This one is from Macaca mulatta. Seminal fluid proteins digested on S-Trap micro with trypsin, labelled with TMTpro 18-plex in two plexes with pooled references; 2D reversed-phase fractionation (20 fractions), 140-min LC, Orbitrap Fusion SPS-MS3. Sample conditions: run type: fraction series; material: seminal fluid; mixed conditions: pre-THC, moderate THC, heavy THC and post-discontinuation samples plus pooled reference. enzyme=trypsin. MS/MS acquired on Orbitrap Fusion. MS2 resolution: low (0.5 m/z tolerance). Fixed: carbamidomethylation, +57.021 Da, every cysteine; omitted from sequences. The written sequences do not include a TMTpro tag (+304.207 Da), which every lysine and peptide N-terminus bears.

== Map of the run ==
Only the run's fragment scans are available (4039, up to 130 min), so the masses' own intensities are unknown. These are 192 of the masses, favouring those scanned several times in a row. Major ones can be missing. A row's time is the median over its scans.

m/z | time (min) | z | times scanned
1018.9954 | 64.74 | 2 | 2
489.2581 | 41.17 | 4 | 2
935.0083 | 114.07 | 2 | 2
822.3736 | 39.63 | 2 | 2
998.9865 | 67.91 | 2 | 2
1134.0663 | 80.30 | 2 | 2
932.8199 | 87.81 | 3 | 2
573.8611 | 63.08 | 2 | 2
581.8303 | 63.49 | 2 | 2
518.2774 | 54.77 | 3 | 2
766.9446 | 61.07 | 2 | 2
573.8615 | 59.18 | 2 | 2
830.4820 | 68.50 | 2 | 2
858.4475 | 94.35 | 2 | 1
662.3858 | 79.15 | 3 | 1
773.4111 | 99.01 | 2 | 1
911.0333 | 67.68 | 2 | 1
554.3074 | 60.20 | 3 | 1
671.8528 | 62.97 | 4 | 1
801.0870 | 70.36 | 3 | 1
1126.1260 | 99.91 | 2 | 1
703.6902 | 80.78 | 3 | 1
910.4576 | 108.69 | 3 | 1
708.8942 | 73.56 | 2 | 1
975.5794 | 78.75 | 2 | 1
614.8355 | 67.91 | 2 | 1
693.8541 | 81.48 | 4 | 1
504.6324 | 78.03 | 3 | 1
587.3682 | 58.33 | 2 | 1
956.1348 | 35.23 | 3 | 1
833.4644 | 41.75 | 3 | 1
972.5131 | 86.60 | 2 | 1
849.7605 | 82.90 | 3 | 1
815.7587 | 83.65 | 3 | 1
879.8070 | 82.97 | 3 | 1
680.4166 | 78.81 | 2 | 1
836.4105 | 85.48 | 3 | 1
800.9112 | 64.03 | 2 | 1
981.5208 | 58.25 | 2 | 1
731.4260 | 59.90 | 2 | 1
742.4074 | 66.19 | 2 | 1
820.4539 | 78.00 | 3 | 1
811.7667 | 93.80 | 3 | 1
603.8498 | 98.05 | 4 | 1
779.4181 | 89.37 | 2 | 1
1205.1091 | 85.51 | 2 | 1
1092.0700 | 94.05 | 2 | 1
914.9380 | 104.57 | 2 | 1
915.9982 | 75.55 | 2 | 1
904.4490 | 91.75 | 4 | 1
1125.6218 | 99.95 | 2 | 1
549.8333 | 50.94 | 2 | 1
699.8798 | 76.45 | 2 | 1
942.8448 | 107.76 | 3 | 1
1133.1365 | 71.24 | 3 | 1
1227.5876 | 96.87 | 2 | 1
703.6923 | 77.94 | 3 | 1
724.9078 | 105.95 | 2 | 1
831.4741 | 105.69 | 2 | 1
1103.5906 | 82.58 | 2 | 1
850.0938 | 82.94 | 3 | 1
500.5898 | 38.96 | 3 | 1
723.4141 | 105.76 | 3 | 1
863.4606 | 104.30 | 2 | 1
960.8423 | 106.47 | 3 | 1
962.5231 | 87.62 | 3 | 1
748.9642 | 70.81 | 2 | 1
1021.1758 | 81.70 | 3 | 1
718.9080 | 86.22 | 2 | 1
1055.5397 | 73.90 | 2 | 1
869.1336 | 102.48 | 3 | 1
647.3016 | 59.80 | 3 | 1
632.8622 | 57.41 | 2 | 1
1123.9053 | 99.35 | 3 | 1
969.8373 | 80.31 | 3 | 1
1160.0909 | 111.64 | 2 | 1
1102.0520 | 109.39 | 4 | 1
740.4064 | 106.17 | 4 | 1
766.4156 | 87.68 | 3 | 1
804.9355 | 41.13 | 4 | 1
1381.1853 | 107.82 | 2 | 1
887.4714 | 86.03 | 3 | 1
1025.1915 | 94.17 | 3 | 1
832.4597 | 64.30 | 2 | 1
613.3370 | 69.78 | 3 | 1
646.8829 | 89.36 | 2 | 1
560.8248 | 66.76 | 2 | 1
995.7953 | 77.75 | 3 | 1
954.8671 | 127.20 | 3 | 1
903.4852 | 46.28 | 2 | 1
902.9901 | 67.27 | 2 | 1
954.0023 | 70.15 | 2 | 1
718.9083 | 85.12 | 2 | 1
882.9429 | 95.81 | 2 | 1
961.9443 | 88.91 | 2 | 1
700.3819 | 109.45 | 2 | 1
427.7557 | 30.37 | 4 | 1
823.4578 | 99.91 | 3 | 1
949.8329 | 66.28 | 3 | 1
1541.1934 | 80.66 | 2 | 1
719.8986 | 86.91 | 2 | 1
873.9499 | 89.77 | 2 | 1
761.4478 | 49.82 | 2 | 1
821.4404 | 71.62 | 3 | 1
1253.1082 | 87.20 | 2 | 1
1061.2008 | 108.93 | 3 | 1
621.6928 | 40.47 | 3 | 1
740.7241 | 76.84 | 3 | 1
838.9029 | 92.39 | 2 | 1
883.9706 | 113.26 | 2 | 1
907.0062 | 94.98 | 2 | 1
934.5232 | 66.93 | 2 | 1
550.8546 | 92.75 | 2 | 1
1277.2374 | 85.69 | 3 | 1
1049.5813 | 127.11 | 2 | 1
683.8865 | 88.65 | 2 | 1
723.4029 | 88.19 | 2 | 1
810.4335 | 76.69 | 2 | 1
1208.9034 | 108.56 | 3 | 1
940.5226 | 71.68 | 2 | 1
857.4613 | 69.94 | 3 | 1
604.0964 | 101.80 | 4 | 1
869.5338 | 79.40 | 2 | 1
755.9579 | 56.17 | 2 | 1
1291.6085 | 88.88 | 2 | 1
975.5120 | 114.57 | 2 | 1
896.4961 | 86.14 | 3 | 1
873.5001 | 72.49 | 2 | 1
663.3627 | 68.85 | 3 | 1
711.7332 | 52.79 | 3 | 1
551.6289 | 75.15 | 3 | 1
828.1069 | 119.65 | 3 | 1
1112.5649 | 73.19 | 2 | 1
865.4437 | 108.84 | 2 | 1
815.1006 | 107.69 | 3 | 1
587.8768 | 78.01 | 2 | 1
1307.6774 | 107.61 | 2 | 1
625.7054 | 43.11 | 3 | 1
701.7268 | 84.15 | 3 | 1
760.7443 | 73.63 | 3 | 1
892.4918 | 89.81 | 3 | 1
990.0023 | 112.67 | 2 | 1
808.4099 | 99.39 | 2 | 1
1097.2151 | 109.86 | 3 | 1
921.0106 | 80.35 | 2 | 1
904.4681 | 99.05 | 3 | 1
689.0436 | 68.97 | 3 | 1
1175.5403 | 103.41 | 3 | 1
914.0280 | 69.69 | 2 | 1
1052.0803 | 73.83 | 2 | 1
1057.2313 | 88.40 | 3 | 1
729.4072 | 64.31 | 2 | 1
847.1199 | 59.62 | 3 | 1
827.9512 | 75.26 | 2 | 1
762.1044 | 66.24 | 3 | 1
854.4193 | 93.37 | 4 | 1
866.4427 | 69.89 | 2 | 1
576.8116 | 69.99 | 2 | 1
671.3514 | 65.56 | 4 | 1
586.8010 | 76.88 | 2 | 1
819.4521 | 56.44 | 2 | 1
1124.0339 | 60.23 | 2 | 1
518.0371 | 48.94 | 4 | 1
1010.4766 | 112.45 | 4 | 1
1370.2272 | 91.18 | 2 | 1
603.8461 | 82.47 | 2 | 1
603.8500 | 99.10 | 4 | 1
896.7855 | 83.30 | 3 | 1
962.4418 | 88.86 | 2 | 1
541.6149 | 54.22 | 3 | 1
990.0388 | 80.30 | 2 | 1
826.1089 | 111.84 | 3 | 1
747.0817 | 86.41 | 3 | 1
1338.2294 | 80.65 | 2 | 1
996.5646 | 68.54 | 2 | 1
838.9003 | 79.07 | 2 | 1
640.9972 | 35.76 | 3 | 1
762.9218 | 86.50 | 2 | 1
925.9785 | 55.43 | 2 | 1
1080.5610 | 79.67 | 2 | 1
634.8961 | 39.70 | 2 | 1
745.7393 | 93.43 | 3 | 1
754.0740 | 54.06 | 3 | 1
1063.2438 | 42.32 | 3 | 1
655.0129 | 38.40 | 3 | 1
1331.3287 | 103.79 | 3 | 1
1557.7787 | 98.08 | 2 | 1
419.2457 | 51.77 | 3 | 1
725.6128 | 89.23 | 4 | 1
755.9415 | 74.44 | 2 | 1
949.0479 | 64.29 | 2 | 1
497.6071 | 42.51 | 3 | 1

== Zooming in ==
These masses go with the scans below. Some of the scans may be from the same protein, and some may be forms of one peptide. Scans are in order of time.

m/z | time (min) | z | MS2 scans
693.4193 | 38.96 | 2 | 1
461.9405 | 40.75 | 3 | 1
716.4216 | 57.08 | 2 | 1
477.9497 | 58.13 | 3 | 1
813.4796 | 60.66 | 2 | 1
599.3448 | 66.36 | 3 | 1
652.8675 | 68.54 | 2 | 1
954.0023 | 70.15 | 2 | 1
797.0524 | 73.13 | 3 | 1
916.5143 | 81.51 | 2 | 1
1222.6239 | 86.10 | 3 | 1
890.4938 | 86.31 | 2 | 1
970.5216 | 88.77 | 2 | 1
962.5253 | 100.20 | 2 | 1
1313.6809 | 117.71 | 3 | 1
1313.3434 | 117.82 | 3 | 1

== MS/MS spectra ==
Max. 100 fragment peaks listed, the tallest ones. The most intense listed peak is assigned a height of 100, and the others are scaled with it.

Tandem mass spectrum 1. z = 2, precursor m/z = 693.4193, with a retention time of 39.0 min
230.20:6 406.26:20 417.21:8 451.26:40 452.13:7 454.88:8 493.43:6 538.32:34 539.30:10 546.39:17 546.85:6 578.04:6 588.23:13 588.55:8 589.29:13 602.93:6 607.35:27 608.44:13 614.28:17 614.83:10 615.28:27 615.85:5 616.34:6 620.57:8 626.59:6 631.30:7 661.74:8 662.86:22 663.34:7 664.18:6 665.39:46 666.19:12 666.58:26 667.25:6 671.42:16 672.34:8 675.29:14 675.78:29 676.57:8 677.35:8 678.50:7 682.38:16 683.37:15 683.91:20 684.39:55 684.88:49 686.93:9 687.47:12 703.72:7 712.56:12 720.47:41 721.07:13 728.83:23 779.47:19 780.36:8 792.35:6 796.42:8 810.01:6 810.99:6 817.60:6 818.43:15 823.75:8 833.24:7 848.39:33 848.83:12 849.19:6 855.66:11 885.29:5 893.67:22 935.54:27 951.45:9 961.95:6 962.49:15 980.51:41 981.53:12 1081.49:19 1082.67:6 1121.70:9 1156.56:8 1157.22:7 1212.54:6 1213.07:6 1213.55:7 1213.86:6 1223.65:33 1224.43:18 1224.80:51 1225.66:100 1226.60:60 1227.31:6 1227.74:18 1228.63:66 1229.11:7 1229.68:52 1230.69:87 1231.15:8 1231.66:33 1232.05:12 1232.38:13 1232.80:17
Putative peptide: TSNIQSK
Probability: 0.99
Other possibilities: none close
Annotation:
  451.26 y1
  538.32 y2
  779.47 y4
  893.67 y5
  980.51 y6
  406.26 b1
  493.43 b2
  607.35 b3
  720.47 b4
  848.39 b5
  935.54 b6
  962.49 y6-H2O
  684.39 parent-H2O²⁺
  452.13 y1+i
  539.30 y2+i
  608.44 b3+i
  780.36 y4+i
  981.53 y6+i

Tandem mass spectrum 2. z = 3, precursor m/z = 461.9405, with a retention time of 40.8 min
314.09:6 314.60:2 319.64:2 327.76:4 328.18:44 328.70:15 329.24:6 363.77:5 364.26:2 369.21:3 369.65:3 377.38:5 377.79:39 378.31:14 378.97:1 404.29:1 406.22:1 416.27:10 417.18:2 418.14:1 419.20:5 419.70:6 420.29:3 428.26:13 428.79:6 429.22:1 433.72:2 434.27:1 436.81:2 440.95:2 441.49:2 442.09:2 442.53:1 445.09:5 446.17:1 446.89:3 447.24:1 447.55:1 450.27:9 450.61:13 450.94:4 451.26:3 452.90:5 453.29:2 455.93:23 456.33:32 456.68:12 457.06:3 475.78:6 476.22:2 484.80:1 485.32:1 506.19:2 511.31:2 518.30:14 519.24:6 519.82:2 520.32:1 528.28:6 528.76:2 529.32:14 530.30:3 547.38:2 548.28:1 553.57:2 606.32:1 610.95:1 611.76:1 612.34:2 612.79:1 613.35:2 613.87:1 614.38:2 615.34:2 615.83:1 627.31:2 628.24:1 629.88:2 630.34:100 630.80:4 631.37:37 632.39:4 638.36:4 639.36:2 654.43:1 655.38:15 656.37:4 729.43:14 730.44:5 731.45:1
Putative peptide: VNHVTLSGPR
Probability: 0.99
Other possibilities: none close
Annotation:
  416.27 y4
  529.32 y5
  630.34 y6
  729.43 y7
  518.30 b2
  655.38 b3
  328.18 b3²⁺
  377.79 b4²⁺
  428.26 b5²⁺
  528.28 b7²⁺
  638.36 b3-NH3
  456.33 parent-H2O³⁺
  417.18 y4+i
  519.24 b2+i
  530.30 y5+i
  639.36 b3-NH3+i
  656.37 b3+i
  730.44 y7+i

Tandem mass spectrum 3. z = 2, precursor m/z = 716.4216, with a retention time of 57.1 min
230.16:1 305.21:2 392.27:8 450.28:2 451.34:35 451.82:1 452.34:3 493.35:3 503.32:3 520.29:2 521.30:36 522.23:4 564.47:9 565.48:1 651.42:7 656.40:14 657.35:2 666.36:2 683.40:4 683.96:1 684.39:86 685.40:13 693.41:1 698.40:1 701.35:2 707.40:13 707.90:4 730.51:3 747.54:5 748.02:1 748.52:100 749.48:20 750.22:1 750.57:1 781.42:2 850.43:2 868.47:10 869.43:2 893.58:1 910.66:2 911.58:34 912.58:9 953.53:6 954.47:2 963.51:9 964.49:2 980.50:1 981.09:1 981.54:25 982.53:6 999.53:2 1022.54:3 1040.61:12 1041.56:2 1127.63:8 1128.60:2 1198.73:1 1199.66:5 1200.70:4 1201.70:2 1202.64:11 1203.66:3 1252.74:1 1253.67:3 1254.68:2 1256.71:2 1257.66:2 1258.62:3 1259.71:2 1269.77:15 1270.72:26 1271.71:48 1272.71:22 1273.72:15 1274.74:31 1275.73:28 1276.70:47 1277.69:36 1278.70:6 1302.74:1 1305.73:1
Putative peptide: SEYPSIK
Probability: 0.99
Other possibilities: none close
Annotation:
  451.34 y1
  564.47 y2
  651.42 y3
  748.52 y4
  911.58 y5
  1040.61 y6
  392.27 b1
  521.30 b2
  684.39 b3
  781.42 b4
  868.47 b5
  981.54 b6
  730.51 y4-H2O
  1022.54 y6-H2O
  503.32 b2-H2O
  850.43 b5-H2O
  963.51 b6-H2O
  493.35 a2
  656.40 a3
  953.53 a6
  707.40 parent-H2O²⁺
  522.23 b2+i
  565.48 y2+i
  685.40 b3+i
  749.48 y4+i
  869.43 b5+i
  912.58 y5+i
  964.49 b6-H2O+i
  982.53 b6+i
  1041.56 y6+i

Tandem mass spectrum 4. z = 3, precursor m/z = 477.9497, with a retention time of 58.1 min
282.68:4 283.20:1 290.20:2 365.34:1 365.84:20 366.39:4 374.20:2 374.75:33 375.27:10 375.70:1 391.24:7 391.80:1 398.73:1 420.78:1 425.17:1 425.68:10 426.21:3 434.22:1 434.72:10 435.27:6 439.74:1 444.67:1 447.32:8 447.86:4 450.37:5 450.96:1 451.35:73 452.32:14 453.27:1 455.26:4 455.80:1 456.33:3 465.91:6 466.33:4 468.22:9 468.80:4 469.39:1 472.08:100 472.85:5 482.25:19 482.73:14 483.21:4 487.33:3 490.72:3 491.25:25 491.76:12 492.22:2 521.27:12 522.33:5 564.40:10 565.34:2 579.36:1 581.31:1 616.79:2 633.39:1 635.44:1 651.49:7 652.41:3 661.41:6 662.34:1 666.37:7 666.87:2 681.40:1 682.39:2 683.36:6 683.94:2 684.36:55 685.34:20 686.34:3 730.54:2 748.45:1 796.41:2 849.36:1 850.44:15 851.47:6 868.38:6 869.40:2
Same neutral mass as scan 3, at another charge. The peaks in common include that scan's b2, b3, b5, y1, y2 and y3.
Putative peptide: SEYPSIK
Probability: 0.99
Other possibilities: none close
Annotation:
  451.35 y1
  564.40 y2
  282.68 y2²⁺
  651.49 y3
  374.75 y4²⁺
  521.27 b2
  684.36 b3
  391.24 b4²⁺
  868.38 b5
  434.72 b5²⁺
  491.25 b6²⁺
  365.84 y4-H2O²⁺
  447.32 y5-H2O²⁺
  666.37 b3-H2O
  850.44 b5-H2O
  425.68 b5-H2O²⁺
  482.25 b6-H2O²⁺
  472.08 parent-H2O³⁺
  452.32 y1+i
  522.33 b2+i
  565.34 y2+i
  652.41 y3+i
  685.34 b3+i
  851.47 b5-H2O+i
  869.40 b5+i

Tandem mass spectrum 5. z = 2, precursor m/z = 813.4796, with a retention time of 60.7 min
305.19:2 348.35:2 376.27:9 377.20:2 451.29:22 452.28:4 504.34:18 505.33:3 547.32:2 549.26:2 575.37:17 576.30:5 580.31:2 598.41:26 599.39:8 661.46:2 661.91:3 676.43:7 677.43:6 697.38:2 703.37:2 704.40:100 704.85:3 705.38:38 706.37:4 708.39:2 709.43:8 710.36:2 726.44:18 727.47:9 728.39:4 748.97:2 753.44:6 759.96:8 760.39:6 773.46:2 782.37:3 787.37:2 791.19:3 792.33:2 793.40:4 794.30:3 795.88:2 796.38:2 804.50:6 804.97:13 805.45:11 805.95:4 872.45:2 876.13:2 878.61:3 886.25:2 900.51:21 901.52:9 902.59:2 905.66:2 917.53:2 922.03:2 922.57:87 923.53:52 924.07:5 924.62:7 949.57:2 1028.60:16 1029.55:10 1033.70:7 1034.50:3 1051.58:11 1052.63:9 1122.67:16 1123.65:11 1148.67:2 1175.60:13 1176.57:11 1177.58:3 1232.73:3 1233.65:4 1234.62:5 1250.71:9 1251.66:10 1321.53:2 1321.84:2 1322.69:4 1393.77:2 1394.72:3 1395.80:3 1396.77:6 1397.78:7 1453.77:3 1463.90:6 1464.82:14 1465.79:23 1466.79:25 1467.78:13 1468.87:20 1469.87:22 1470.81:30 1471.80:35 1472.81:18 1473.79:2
Putative peptide: AQAEPVQFK
Probability: 0.99
Other possibilities: none close
Annotation:
  451.29 y1
  598.41 y2
  726.44 y3
  922.57 y5
  1051.58 y6
  1122.67 y7
  1250.71 y8
  376.27 b1
  504.34 b2
  575.37 b3
  704.40 b4
  900.51 b6
  1028.60 b7
  1175.60 b8
  709.43 y3-NH3
  1033.70 y6-H2O
  1232.73 y8-H2O
  1233.65 y8-NH3
  547.32 a3
  676.43 a4
  804.50 parent-H2O²⁺
  805.45 parent-NH3²⁺
  377.20 b1+i
  452.28 y1+i
  505.33 b2+i
  576.30 b3+i
  599.39 y2+i
  710.36 y3-NH3+i
  727.47 y3+i
  901.52 b6+i
  923.53 y5+i
  1029.55 b7+i
  1052.63 y6+i
  1123.65 y7+i
  1176.57 b8+i

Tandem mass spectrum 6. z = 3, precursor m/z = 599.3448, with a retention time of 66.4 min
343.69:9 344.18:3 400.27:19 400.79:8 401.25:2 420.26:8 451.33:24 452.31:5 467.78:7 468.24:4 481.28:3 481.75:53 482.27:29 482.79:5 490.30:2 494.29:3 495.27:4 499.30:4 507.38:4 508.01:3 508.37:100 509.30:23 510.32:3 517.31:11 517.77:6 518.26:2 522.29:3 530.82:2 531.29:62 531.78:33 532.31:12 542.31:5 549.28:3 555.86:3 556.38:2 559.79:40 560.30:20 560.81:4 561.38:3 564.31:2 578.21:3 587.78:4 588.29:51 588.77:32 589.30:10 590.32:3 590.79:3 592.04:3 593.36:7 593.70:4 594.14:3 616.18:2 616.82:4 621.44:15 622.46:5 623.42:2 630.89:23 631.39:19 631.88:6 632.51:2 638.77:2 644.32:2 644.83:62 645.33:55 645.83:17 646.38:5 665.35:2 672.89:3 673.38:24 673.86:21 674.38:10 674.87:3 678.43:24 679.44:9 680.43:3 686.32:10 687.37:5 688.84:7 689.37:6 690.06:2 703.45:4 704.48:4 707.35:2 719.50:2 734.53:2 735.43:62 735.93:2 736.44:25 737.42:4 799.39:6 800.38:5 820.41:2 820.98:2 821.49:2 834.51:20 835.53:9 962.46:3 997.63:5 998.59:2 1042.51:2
Putative peptide: DEHLYVGGLGK
Probability: 0.99
Other possibilities: none close
Annotation:
  451.33 y1
  508.37 y2
  621.44 y3
  678.43 y4
  735.43 y5
  834.51 y6
  997.63 y7
  420.26 b1
  549.28 b2
  686.32 b3
  343.69 b3²⁺
  799.39 b4
  400.27 b4²⁺
  962.46 b5
  481.75 b5²⁺
  531.78 b6²⁺
  559.79 b7²⁺
  588.29 b8²⁺
  644.83 b9²⁺
  673.38 b10²⁺
  452.31 y1+i
  509.30 y2+i
  622.46 y3+i
  679.44 y4+i
  687.37 b3+i
  835.53 y6+i
  998.59 y7+i

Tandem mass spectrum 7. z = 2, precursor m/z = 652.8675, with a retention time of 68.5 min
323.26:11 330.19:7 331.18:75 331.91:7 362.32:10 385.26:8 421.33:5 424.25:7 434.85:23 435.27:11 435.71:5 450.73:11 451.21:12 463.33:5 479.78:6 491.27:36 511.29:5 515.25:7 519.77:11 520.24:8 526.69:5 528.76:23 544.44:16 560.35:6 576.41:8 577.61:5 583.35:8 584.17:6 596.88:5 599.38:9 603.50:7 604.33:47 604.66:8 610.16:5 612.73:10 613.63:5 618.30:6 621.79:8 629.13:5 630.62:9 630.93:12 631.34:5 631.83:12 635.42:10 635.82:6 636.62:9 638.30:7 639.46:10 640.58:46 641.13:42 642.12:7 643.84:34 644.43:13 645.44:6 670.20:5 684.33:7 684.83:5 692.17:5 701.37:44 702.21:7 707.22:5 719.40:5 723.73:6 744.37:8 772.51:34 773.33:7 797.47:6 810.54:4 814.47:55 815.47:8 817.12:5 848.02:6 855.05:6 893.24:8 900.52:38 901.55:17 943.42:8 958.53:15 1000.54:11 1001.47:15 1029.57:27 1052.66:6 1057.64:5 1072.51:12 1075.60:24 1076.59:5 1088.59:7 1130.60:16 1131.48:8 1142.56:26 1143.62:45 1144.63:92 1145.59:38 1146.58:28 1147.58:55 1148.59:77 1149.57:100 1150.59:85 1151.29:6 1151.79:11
Putative peptide: GELPAWATR
Probability: 0.99
Other possibilities: none close
Annotation:
  701.37 y6
  814.47 y7
  943.42 y8
  362.32 b1
  491.27 b2
  772.51 b5
  958.53 b6
  1029.57 b7
  1130.60 b8
  330.19 y3-NH3
  515.25 y4-H2O
  684.33 y6-NH3
  797.47 y7-NH3
  463.33 a2
  576.41 a3
  604.33 y5 or b3
  643.84 parent-H2O²⁺
  702.21 y6+i
  773.33 b5+i
  815.47 y7+i
  1131.48 b8+i

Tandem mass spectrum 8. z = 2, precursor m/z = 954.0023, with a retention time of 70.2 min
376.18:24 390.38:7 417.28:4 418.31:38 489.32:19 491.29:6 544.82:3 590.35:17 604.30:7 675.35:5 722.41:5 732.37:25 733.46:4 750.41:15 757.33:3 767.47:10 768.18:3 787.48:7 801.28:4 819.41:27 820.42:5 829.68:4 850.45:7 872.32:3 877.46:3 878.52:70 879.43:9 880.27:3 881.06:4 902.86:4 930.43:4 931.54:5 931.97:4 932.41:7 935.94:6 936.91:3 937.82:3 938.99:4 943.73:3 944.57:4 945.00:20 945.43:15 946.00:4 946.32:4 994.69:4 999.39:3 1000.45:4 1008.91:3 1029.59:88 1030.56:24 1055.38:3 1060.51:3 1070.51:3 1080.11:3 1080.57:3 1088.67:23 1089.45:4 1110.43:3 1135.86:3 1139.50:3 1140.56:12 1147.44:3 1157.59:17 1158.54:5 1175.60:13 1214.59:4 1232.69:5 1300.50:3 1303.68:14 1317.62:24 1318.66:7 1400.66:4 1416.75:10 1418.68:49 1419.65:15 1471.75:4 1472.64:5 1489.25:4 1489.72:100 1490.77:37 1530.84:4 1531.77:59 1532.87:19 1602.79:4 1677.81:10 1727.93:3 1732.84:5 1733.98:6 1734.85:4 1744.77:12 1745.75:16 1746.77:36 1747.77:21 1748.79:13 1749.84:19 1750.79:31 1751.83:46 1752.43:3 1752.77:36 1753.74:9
Putative peptide: IATCQPLSGALDNSR
Probability: 0.99
Other possibilities: none close
Annotation:
  376.18 y3
  491.29 y4
  604.30 y5
  675.35 y6
  819.41 y8
  932.41 y9
  1029.59 y10
  1157.59 y11
  1317.62 y12
  1418.68 y13
  1489.72 y14
  418.31 b1
  489.32 b2
  590.35 b3
  750.41 b4
  878.52 b5
  1088.67 b7
  1175.60 b8
  1232.69 b9
  1303.68 b10
  1416.75 b11
  1531.77 b12
  1732.84 b14
  1139.50 y11-H2O
  1140.56 y11-NH3
  1400.66 y13-H2O
  1471.75 y14-H2O
  1472.64 y14-NH3
  1070.51 b7-H2O
  1214.59 b9-H2O
  390.38 a1
  722.41 a4
  850.45 a5
  732.37 y7 or b4-H2O
  945.00 parent-H2O²⁺
  820.42 y8+i
  879.43 b5+i
  1030.56 y10+i
  1318.66 y12+i
  1419.65 y13+i
  1490.77 y14+i
  1532.87 b12+i
  1733.98 b14+i

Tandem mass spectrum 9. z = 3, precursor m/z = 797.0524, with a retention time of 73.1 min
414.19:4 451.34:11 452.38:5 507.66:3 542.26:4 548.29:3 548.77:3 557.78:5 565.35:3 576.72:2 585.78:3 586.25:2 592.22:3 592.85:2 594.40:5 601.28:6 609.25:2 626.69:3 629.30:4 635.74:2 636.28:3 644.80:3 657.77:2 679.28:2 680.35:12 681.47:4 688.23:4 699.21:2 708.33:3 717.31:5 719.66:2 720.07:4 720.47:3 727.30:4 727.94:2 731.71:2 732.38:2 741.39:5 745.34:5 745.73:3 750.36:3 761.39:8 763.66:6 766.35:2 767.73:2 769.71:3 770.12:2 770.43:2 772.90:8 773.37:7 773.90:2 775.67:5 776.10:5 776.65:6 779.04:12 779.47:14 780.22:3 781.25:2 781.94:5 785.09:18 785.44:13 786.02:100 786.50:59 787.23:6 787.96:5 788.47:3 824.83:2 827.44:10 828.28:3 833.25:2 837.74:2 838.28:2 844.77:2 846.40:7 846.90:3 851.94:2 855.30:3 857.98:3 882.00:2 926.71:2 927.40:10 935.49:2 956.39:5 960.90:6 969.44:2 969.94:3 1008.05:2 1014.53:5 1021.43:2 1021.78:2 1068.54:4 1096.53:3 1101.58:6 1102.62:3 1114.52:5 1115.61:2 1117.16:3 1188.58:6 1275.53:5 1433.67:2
Putative peptide: FAAFGESSSSGTEM[Oxidation]N[Deamidated]NK
Probability: 0.85
Other possibilities: FAAFGESSSSGTEM[Oxidation]NN[Deamidated]K [0.10]
The fragments leave the site open.
Annotation for the first candidate:
  451.34 y1
  565.35 y2
  680.35 y3
  827.44 y4
  956.39 y5
  1114.52 y7
  601.28 y8²⁺
  644.80 y9²⁺
  824.83 y13²⁺
  594.40 b3
  741.39 b4
  927.40 b6
  1014.53 b7
  1101.58 b8
  1188.58 b9
  1275.53 b10
  1433.67 b12
  1096.53 y7-H2O
  772.90 b13-H2O²⁺
  681.47 y3+i
  828.28 y4+i
  1102.62 b8+i
  1115.61 y7+i

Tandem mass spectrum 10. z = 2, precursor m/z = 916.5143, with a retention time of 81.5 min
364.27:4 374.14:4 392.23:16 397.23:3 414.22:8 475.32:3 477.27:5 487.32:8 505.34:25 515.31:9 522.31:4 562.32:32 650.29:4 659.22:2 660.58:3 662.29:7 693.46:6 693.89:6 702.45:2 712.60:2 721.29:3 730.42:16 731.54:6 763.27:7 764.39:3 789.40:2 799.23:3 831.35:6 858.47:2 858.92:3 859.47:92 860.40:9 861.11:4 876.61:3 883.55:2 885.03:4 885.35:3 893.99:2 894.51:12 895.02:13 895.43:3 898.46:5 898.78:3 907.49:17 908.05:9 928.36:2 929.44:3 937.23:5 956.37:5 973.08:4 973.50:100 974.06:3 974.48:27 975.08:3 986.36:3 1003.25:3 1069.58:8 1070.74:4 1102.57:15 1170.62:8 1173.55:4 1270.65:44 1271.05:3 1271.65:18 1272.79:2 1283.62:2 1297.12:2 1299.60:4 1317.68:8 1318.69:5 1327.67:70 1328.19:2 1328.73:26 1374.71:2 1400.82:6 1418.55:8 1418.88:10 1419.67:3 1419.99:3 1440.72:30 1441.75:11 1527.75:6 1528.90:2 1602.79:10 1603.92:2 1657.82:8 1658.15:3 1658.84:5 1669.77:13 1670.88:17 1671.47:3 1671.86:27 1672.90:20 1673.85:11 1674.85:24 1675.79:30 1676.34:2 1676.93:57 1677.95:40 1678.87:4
Putative peptide: SLGPAEPLTFTPAAR
Probability: 0.99
Other possibilities: none close
Annotation:
  414.22 y4
  515.31 y5
  662.29 y6
  876.61 y8
  973.50 y9
  1102.57 y10
  1173.55 y11
  1270.65 y12
  1327.67 y13
  1440.72 y14
  392.23 b1
  505.34 b2
  562.32 b3
  730.42 b5
  859.47 b6
  1069.58 b8
  1170.62 b9
  1317.68 b10
  1418.88 b11
  1657.82 b14
  397.23 y4-NH3
  858.47 y8-H2O
  487.32 b2-H2O
  1400.82 b11-H2O
  364.27 a1
  477.27 a2
  702.45 a5
  907.49 parent-H2O²⁺
  731.54 b5+i
  860.40 b6+i
  1070.74 b8+i
  1318.69 b10+i
  1441.75 y14+i

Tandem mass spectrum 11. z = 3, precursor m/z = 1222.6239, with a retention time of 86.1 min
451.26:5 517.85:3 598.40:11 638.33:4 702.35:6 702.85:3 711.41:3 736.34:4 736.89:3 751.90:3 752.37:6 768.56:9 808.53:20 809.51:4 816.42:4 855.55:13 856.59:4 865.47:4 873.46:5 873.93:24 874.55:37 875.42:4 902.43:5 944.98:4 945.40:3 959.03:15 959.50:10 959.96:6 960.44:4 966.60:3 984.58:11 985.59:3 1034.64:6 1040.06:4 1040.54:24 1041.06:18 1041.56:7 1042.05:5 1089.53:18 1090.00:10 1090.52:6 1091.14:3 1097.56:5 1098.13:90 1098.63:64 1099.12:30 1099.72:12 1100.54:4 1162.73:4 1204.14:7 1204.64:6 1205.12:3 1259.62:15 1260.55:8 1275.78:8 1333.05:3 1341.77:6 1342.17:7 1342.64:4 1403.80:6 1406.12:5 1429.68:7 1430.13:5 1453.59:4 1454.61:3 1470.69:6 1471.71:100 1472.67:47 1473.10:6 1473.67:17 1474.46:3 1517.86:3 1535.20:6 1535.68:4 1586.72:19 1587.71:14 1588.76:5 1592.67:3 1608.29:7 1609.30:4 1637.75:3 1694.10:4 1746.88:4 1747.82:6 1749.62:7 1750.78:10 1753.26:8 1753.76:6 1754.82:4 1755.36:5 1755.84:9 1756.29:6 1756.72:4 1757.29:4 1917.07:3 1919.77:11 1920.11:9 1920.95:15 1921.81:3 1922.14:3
Putative peptide: AKPEGALQNNDGLYDPDCDESGLFK
Probability: 0.99
Other possibilities: none close
Annotation:
  451.26 y1
  598.40 y2
  711.41 y3
  768.56 y4
  855.55 y5
  984.58 y6
  1259.62 y8
  1471.71 y10
  736.34 y10²⁺
  1586.72 y11
  1919.77 y14
  1429.68 y23²⁺
  808.53 b2
  1034.64 b4
  517.85 b4²⁺
  1162.73 b6
  1275.78 b7
  1403.80 b8
  1517.86 b9
  816.42 b10²⁺
  1746.88 b11
  873.93 b11²⁺
  1917.07 b13
  959.03 b13²⁺
  1040.54 b14²⁺
  1098.13 b15²⁺
  1204.14 b17²⁺
  1341.77 b19²⁺
  1608.29 b24²⁺
  966.60 y6-H2O
  1089.53 b15-NH3²⁺ or b15-H2O²⁺
  809.51 b2+i
  856.59 y5+i
  985.59 y6+i
  1260.55 y8+i
  1472.67 y10+i
  1587.71 y11+i

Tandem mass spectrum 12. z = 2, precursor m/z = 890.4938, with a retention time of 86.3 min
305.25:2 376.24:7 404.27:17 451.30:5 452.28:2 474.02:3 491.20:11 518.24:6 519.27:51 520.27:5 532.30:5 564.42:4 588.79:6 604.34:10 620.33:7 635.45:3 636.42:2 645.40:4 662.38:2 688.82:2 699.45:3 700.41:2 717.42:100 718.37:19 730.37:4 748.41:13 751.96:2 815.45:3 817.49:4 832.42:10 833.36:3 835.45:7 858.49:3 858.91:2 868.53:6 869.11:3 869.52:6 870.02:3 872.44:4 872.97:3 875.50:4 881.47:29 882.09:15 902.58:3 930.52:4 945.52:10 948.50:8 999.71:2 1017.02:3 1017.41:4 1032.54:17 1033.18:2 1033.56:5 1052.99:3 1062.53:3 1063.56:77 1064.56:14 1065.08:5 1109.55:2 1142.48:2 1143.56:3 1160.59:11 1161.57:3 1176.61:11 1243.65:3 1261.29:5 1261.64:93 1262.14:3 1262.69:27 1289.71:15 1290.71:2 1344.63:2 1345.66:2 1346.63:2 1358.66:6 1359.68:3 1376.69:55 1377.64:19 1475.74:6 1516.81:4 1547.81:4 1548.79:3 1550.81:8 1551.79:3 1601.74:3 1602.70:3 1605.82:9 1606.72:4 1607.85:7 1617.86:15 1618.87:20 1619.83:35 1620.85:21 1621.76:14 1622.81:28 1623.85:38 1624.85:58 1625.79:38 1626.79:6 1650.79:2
Putative peptide: VDTQSLDLLSSAAR
Probability: 0.99
Other possibilities: none close
Annotation:
  491.20 y5
  604.34 y6
  717.42 y7
  832.42 y8
  945.52 y9
  1032.54 y10
  1160.59 y11
  1261.64 y12
  1376.69 y13
  519.27 b2
  620.33 b3
  748.41 b4
  835.45 b5
  948.50 b6
  1063.56 b7
  1176.61 b8
  1289.71 b9
  1605.82 b13
  699.45 y7-H2O
  815.45 y8-NH3
  1143.56 y11-NH3
  1243.65 y12-H2O
  730.37 b4-H2O
  817.49 b5-H2O
  930.52 b6-H2O
  1516.81 b12-H2O
  376.24 a1
  404.27 b1 or y4
  881.47 parent-H2O²⁺
  520.27 b2+i
  718.37 y7+i
  833.36 y8+i
  1064.56 b7+i
  1161.57 y11+i
  1290.71 b9+i
  1377.64 y13+i
  1606.72 b13+i

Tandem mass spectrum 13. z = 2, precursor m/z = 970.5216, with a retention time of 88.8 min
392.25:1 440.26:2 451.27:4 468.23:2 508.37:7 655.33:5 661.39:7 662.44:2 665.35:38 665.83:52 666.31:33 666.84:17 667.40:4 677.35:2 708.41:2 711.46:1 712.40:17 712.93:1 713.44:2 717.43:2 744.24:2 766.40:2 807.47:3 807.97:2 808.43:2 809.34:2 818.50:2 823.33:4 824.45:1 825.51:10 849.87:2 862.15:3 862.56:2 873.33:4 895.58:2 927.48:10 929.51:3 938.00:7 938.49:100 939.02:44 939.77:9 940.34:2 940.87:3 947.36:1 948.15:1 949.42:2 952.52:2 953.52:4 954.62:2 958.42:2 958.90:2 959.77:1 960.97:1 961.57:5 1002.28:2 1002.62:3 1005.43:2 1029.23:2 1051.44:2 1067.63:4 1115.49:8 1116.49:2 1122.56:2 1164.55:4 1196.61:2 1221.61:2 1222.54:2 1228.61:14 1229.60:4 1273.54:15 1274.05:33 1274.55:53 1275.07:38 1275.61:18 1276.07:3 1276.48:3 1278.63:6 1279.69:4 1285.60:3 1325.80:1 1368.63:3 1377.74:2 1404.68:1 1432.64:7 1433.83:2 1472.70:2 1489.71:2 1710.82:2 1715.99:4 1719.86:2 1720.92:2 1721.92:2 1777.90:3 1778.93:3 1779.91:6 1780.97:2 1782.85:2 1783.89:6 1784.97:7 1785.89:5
Putative peptide: YM[Oxidation]EEEILGFGK
Probability: 0.99
Other possibilities: none close
Annotation:
  451.27 y1
  508.37 y2
  655.33 y3
  712.40 y4
  825.51 y5
  938.49 y6
  1067.63 y7
  1196.61 y8
  1472.70 y10
  873.33 b4
  1115.49 b6
  1228.61 b7
  1285.60 b8
  1432.64 b9
  1489.71 b10
  807.47 y5-H2O
  961.57 parent-H2O²⁺
  1116.49 b6+i
  1229.60 b7+i
  1433.83 b9+i

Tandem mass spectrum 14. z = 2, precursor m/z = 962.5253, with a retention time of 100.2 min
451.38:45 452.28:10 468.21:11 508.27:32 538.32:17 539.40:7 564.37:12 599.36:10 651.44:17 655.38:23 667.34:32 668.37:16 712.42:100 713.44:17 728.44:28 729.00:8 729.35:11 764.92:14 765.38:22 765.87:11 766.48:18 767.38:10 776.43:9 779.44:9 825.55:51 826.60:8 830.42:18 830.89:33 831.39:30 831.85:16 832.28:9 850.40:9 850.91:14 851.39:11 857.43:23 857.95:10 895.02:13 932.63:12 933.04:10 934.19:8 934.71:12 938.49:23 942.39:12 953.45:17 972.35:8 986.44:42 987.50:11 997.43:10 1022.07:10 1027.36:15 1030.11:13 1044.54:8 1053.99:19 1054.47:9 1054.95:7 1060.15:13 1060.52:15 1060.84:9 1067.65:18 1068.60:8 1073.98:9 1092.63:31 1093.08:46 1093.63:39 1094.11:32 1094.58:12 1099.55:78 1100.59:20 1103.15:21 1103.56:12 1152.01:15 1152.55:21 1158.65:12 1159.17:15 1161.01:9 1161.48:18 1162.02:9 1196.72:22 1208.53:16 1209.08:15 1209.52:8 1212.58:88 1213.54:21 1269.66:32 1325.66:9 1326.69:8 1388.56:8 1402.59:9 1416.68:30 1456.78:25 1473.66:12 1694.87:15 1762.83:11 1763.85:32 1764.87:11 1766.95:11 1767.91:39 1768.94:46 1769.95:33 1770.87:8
Relative to scan 13, the neutral mass is about 15.99 Da lighter. Recurring here: that scan's y1, y2, y3, y4, y5, y6, y7 and y8. Shifted by that mass: that scan's b4 to 857.43, b6 to 1099.55, b7 to 1212.58, b8 to 1269.66, b9 to 1416.68.
Putative peptide: YMEEEILGFGK
Probability: 0.99
Other possibilities: none close
Annotation:
  451.38 y1
  508.27 y2
  655.38 y3
  712.42 y4
  825.55 y5
  938.49 y6
  1067.65 y7
  1196.72 y8
  1325.66 y9
  1456.78 y10
  729.00 y10²⁺
  468.21 b1
  599.36 b2
  728.44 b3
  857.43 b4
  986.44 b5
  1099.55 b6
  1212.58 b7
  1269.66 b8
  1416.68 b9
  1473.66 b10
  1388.56 a9
  953.45 parent-H2O²⁺
  452.28 y1+i
  713.44 y4+i
  826.60 y5+i
  987.50 b5+i
  1068.60 y7+i
  1100.59 b6+i
  1213.54 b7+i
  1326.69 y9+i

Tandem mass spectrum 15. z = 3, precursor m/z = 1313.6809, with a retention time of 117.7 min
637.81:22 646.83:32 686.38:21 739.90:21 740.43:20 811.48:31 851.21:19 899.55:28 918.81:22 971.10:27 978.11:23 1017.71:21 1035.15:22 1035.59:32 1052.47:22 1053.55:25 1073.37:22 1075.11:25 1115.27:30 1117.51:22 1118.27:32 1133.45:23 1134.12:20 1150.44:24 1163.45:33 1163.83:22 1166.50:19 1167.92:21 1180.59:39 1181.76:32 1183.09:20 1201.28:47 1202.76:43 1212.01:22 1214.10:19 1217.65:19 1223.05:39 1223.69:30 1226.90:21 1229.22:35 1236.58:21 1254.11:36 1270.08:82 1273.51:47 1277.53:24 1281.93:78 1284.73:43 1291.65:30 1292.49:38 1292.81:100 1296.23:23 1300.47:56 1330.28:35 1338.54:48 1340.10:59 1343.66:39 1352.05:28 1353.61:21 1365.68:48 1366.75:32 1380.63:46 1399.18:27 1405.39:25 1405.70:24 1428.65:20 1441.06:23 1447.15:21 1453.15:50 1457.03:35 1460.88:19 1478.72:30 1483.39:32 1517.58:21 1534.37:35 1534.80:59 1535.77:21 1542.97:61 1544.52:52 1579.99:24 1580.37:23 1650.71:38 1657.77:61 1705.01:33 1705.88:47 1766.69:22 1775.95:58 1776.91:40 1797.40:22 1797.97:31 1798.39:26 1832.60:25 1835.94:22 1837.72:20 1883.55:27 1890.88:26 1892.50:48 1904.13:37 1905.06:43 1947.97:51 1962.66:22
Putative peptide: TSTEQLAQELEGLAQAQGNSVLGQQLQEEAHGLR with an M+1 precursor
Probability: 0.90
Other possibilities: none close
Annotation:
  811.48 y7
  1052.47 y9
  1180.59 y10
  1365.68 y12
  1478.72 y13
  1835.94 y17
  918.81 y17²⁺
  1117.51 y21²⁺
  1202.76 y23²⁺
  1544.52 y29²⁺
  1035.59 b7
  1292.81 b9
  1405.70 b10
  1534.80 b11
  1705.01 b13
  1775.95 b14
  1904.13 b15
  1797.40 b31²⁺
  1291.65 y11-NH3
  1181.76 y10+i
  1366.75 y12+i
  1535.77 b11+i
  1776.91 b14+i
  1905.06 b15+i

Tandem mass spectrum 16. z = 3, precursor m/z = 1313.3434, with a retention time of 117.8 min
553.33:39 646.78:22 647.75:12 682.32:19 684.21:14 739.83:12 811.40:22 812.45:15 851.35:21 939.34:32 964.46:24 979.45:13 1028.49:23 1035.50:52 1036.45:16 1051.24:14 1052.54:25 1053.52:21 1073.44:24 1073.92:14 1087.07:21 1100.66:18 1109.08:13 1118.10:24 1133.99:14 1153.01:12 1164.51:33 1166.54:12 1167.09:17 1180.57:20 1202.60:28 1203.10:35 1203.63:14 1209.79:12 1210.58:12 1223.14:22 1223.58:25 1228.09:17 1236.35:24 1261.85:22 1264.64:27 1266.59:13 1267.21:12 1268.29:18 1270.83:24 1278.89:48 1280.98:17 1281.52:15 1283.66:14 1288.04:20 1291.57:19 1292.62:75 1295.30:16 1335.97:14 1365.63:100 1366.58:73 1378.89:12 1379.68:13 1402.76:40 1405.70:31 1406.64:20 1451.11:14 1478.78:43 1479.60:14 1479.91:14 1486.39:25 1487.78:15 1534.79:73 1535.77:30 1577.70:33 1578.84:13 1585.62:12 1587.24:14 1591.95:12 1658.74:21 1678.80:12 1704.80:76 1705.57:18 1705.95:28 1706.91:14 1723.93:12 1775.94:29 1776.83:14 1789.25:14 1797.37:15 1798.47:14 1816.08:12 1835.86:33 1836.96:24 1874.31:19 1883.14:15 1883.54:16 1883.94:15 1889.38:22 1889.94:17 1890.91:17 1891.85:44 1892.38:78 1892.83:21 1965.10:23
Putative peptide: TSTEQLAQELEGLAQAQGNSVLGQQLQEEAHGLR
Probability: 0.99
Other possibilities: none close
Annotation:
  553.33 y5
  682.32 y6
  811.40 y7
  939.34 y8
  1052.54 y9
  1180.57 y10
  1365.63 y12
  1478.78 y13
  1577.70 y14
  1835.86 y17
  1203.10 y23²⁺
  1267.21 y24²⁺
  1487.78 y28²⁺
  851.35 b5
  964.46 b6
  1035.50 b7
  1292.62 b9
  1405.70 b10
  1534.79 b11
  1704.80 b13
  1775.94 b14
  1797.37 b31²⁺
  1291.57 y11-NH3
  1264.64 a9
  812.45 y7+i
  1036.45 b7+i
  1366.58 y12+i
  1406.64 b10+i
  1479.60 y13+i
  1535.77 b11+i
  1578.84 y14+i
  1776.83 b14+i
  1836.96 y17+i

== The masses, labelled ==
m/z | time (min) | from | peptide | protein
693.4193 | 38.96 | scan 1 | TSNIQSK | NPC2
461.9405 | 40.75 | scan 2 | VNHVTLSGPR | B2M
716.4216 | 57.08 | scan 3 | SEYPSIK | NPC2
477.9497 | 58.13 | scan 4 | SEYPSIK | NPC2
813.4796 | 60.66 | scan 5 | AQAEPVQFK | NPC2
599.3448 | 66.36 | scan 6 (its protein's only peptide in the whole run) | DEHLYVGGLGK | CANT1 (rests on one peptide)
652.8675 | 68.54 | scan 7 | GELPAWATR | PROM2
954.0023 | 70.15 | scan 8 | IATCQPLSGALDNSR | PROM2
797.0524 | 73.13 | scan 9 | FAAFGESSSSGTEM[Oxidation]N[Deamidated]NK (site uncertain) | TPPP2
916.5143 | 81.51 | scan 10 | SLGPAEPLTFTPAAR | PROM2
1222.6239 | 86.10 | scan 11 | AKPEGALQNNDGLYDPDCDESGLFK | TACSTD1
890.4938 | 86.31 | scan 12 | VDTQSLDLLSSAAR | PROM2
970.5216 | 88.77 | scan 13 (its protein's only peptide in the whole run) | YM[Oxidation]EEEILGFGK | Acrosin-binding protein (A0A8J8Y1G7) (rests on one peptide)
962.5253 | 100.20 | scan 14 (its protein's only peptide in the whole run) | YMEEEILGFGK | Acrosin-binding protein (A0A8J8Y1G7) (rests on one peptide)
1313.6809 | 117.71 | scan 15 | TSTEQLAQELEGLAQAQGNSVLGQQLQEEAHGLR with an M+1 precursor | PROM2
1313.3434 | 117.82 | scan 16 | TSTEQLAQELEGLAQAQGNSVLGQQLQEEAHGLR | PROM2

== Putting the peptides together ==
- Scans 1, 3, 4 and 5: 3 peptides of NPC intracellular cholesterol transporter 2 (NPC2, I0FNJ1). These scans cover residues 17-25, 62-68 and 117-123 of its 151 residues.
- Scans 7, 8, 10, 12, 15 and 16: 5 peptides of Prominin 2 (PROM2, A0A5F8ALX6). These scans cover residues 32-46, 590-603, 633-666, 713-721 and 753-767 of its 834 residues.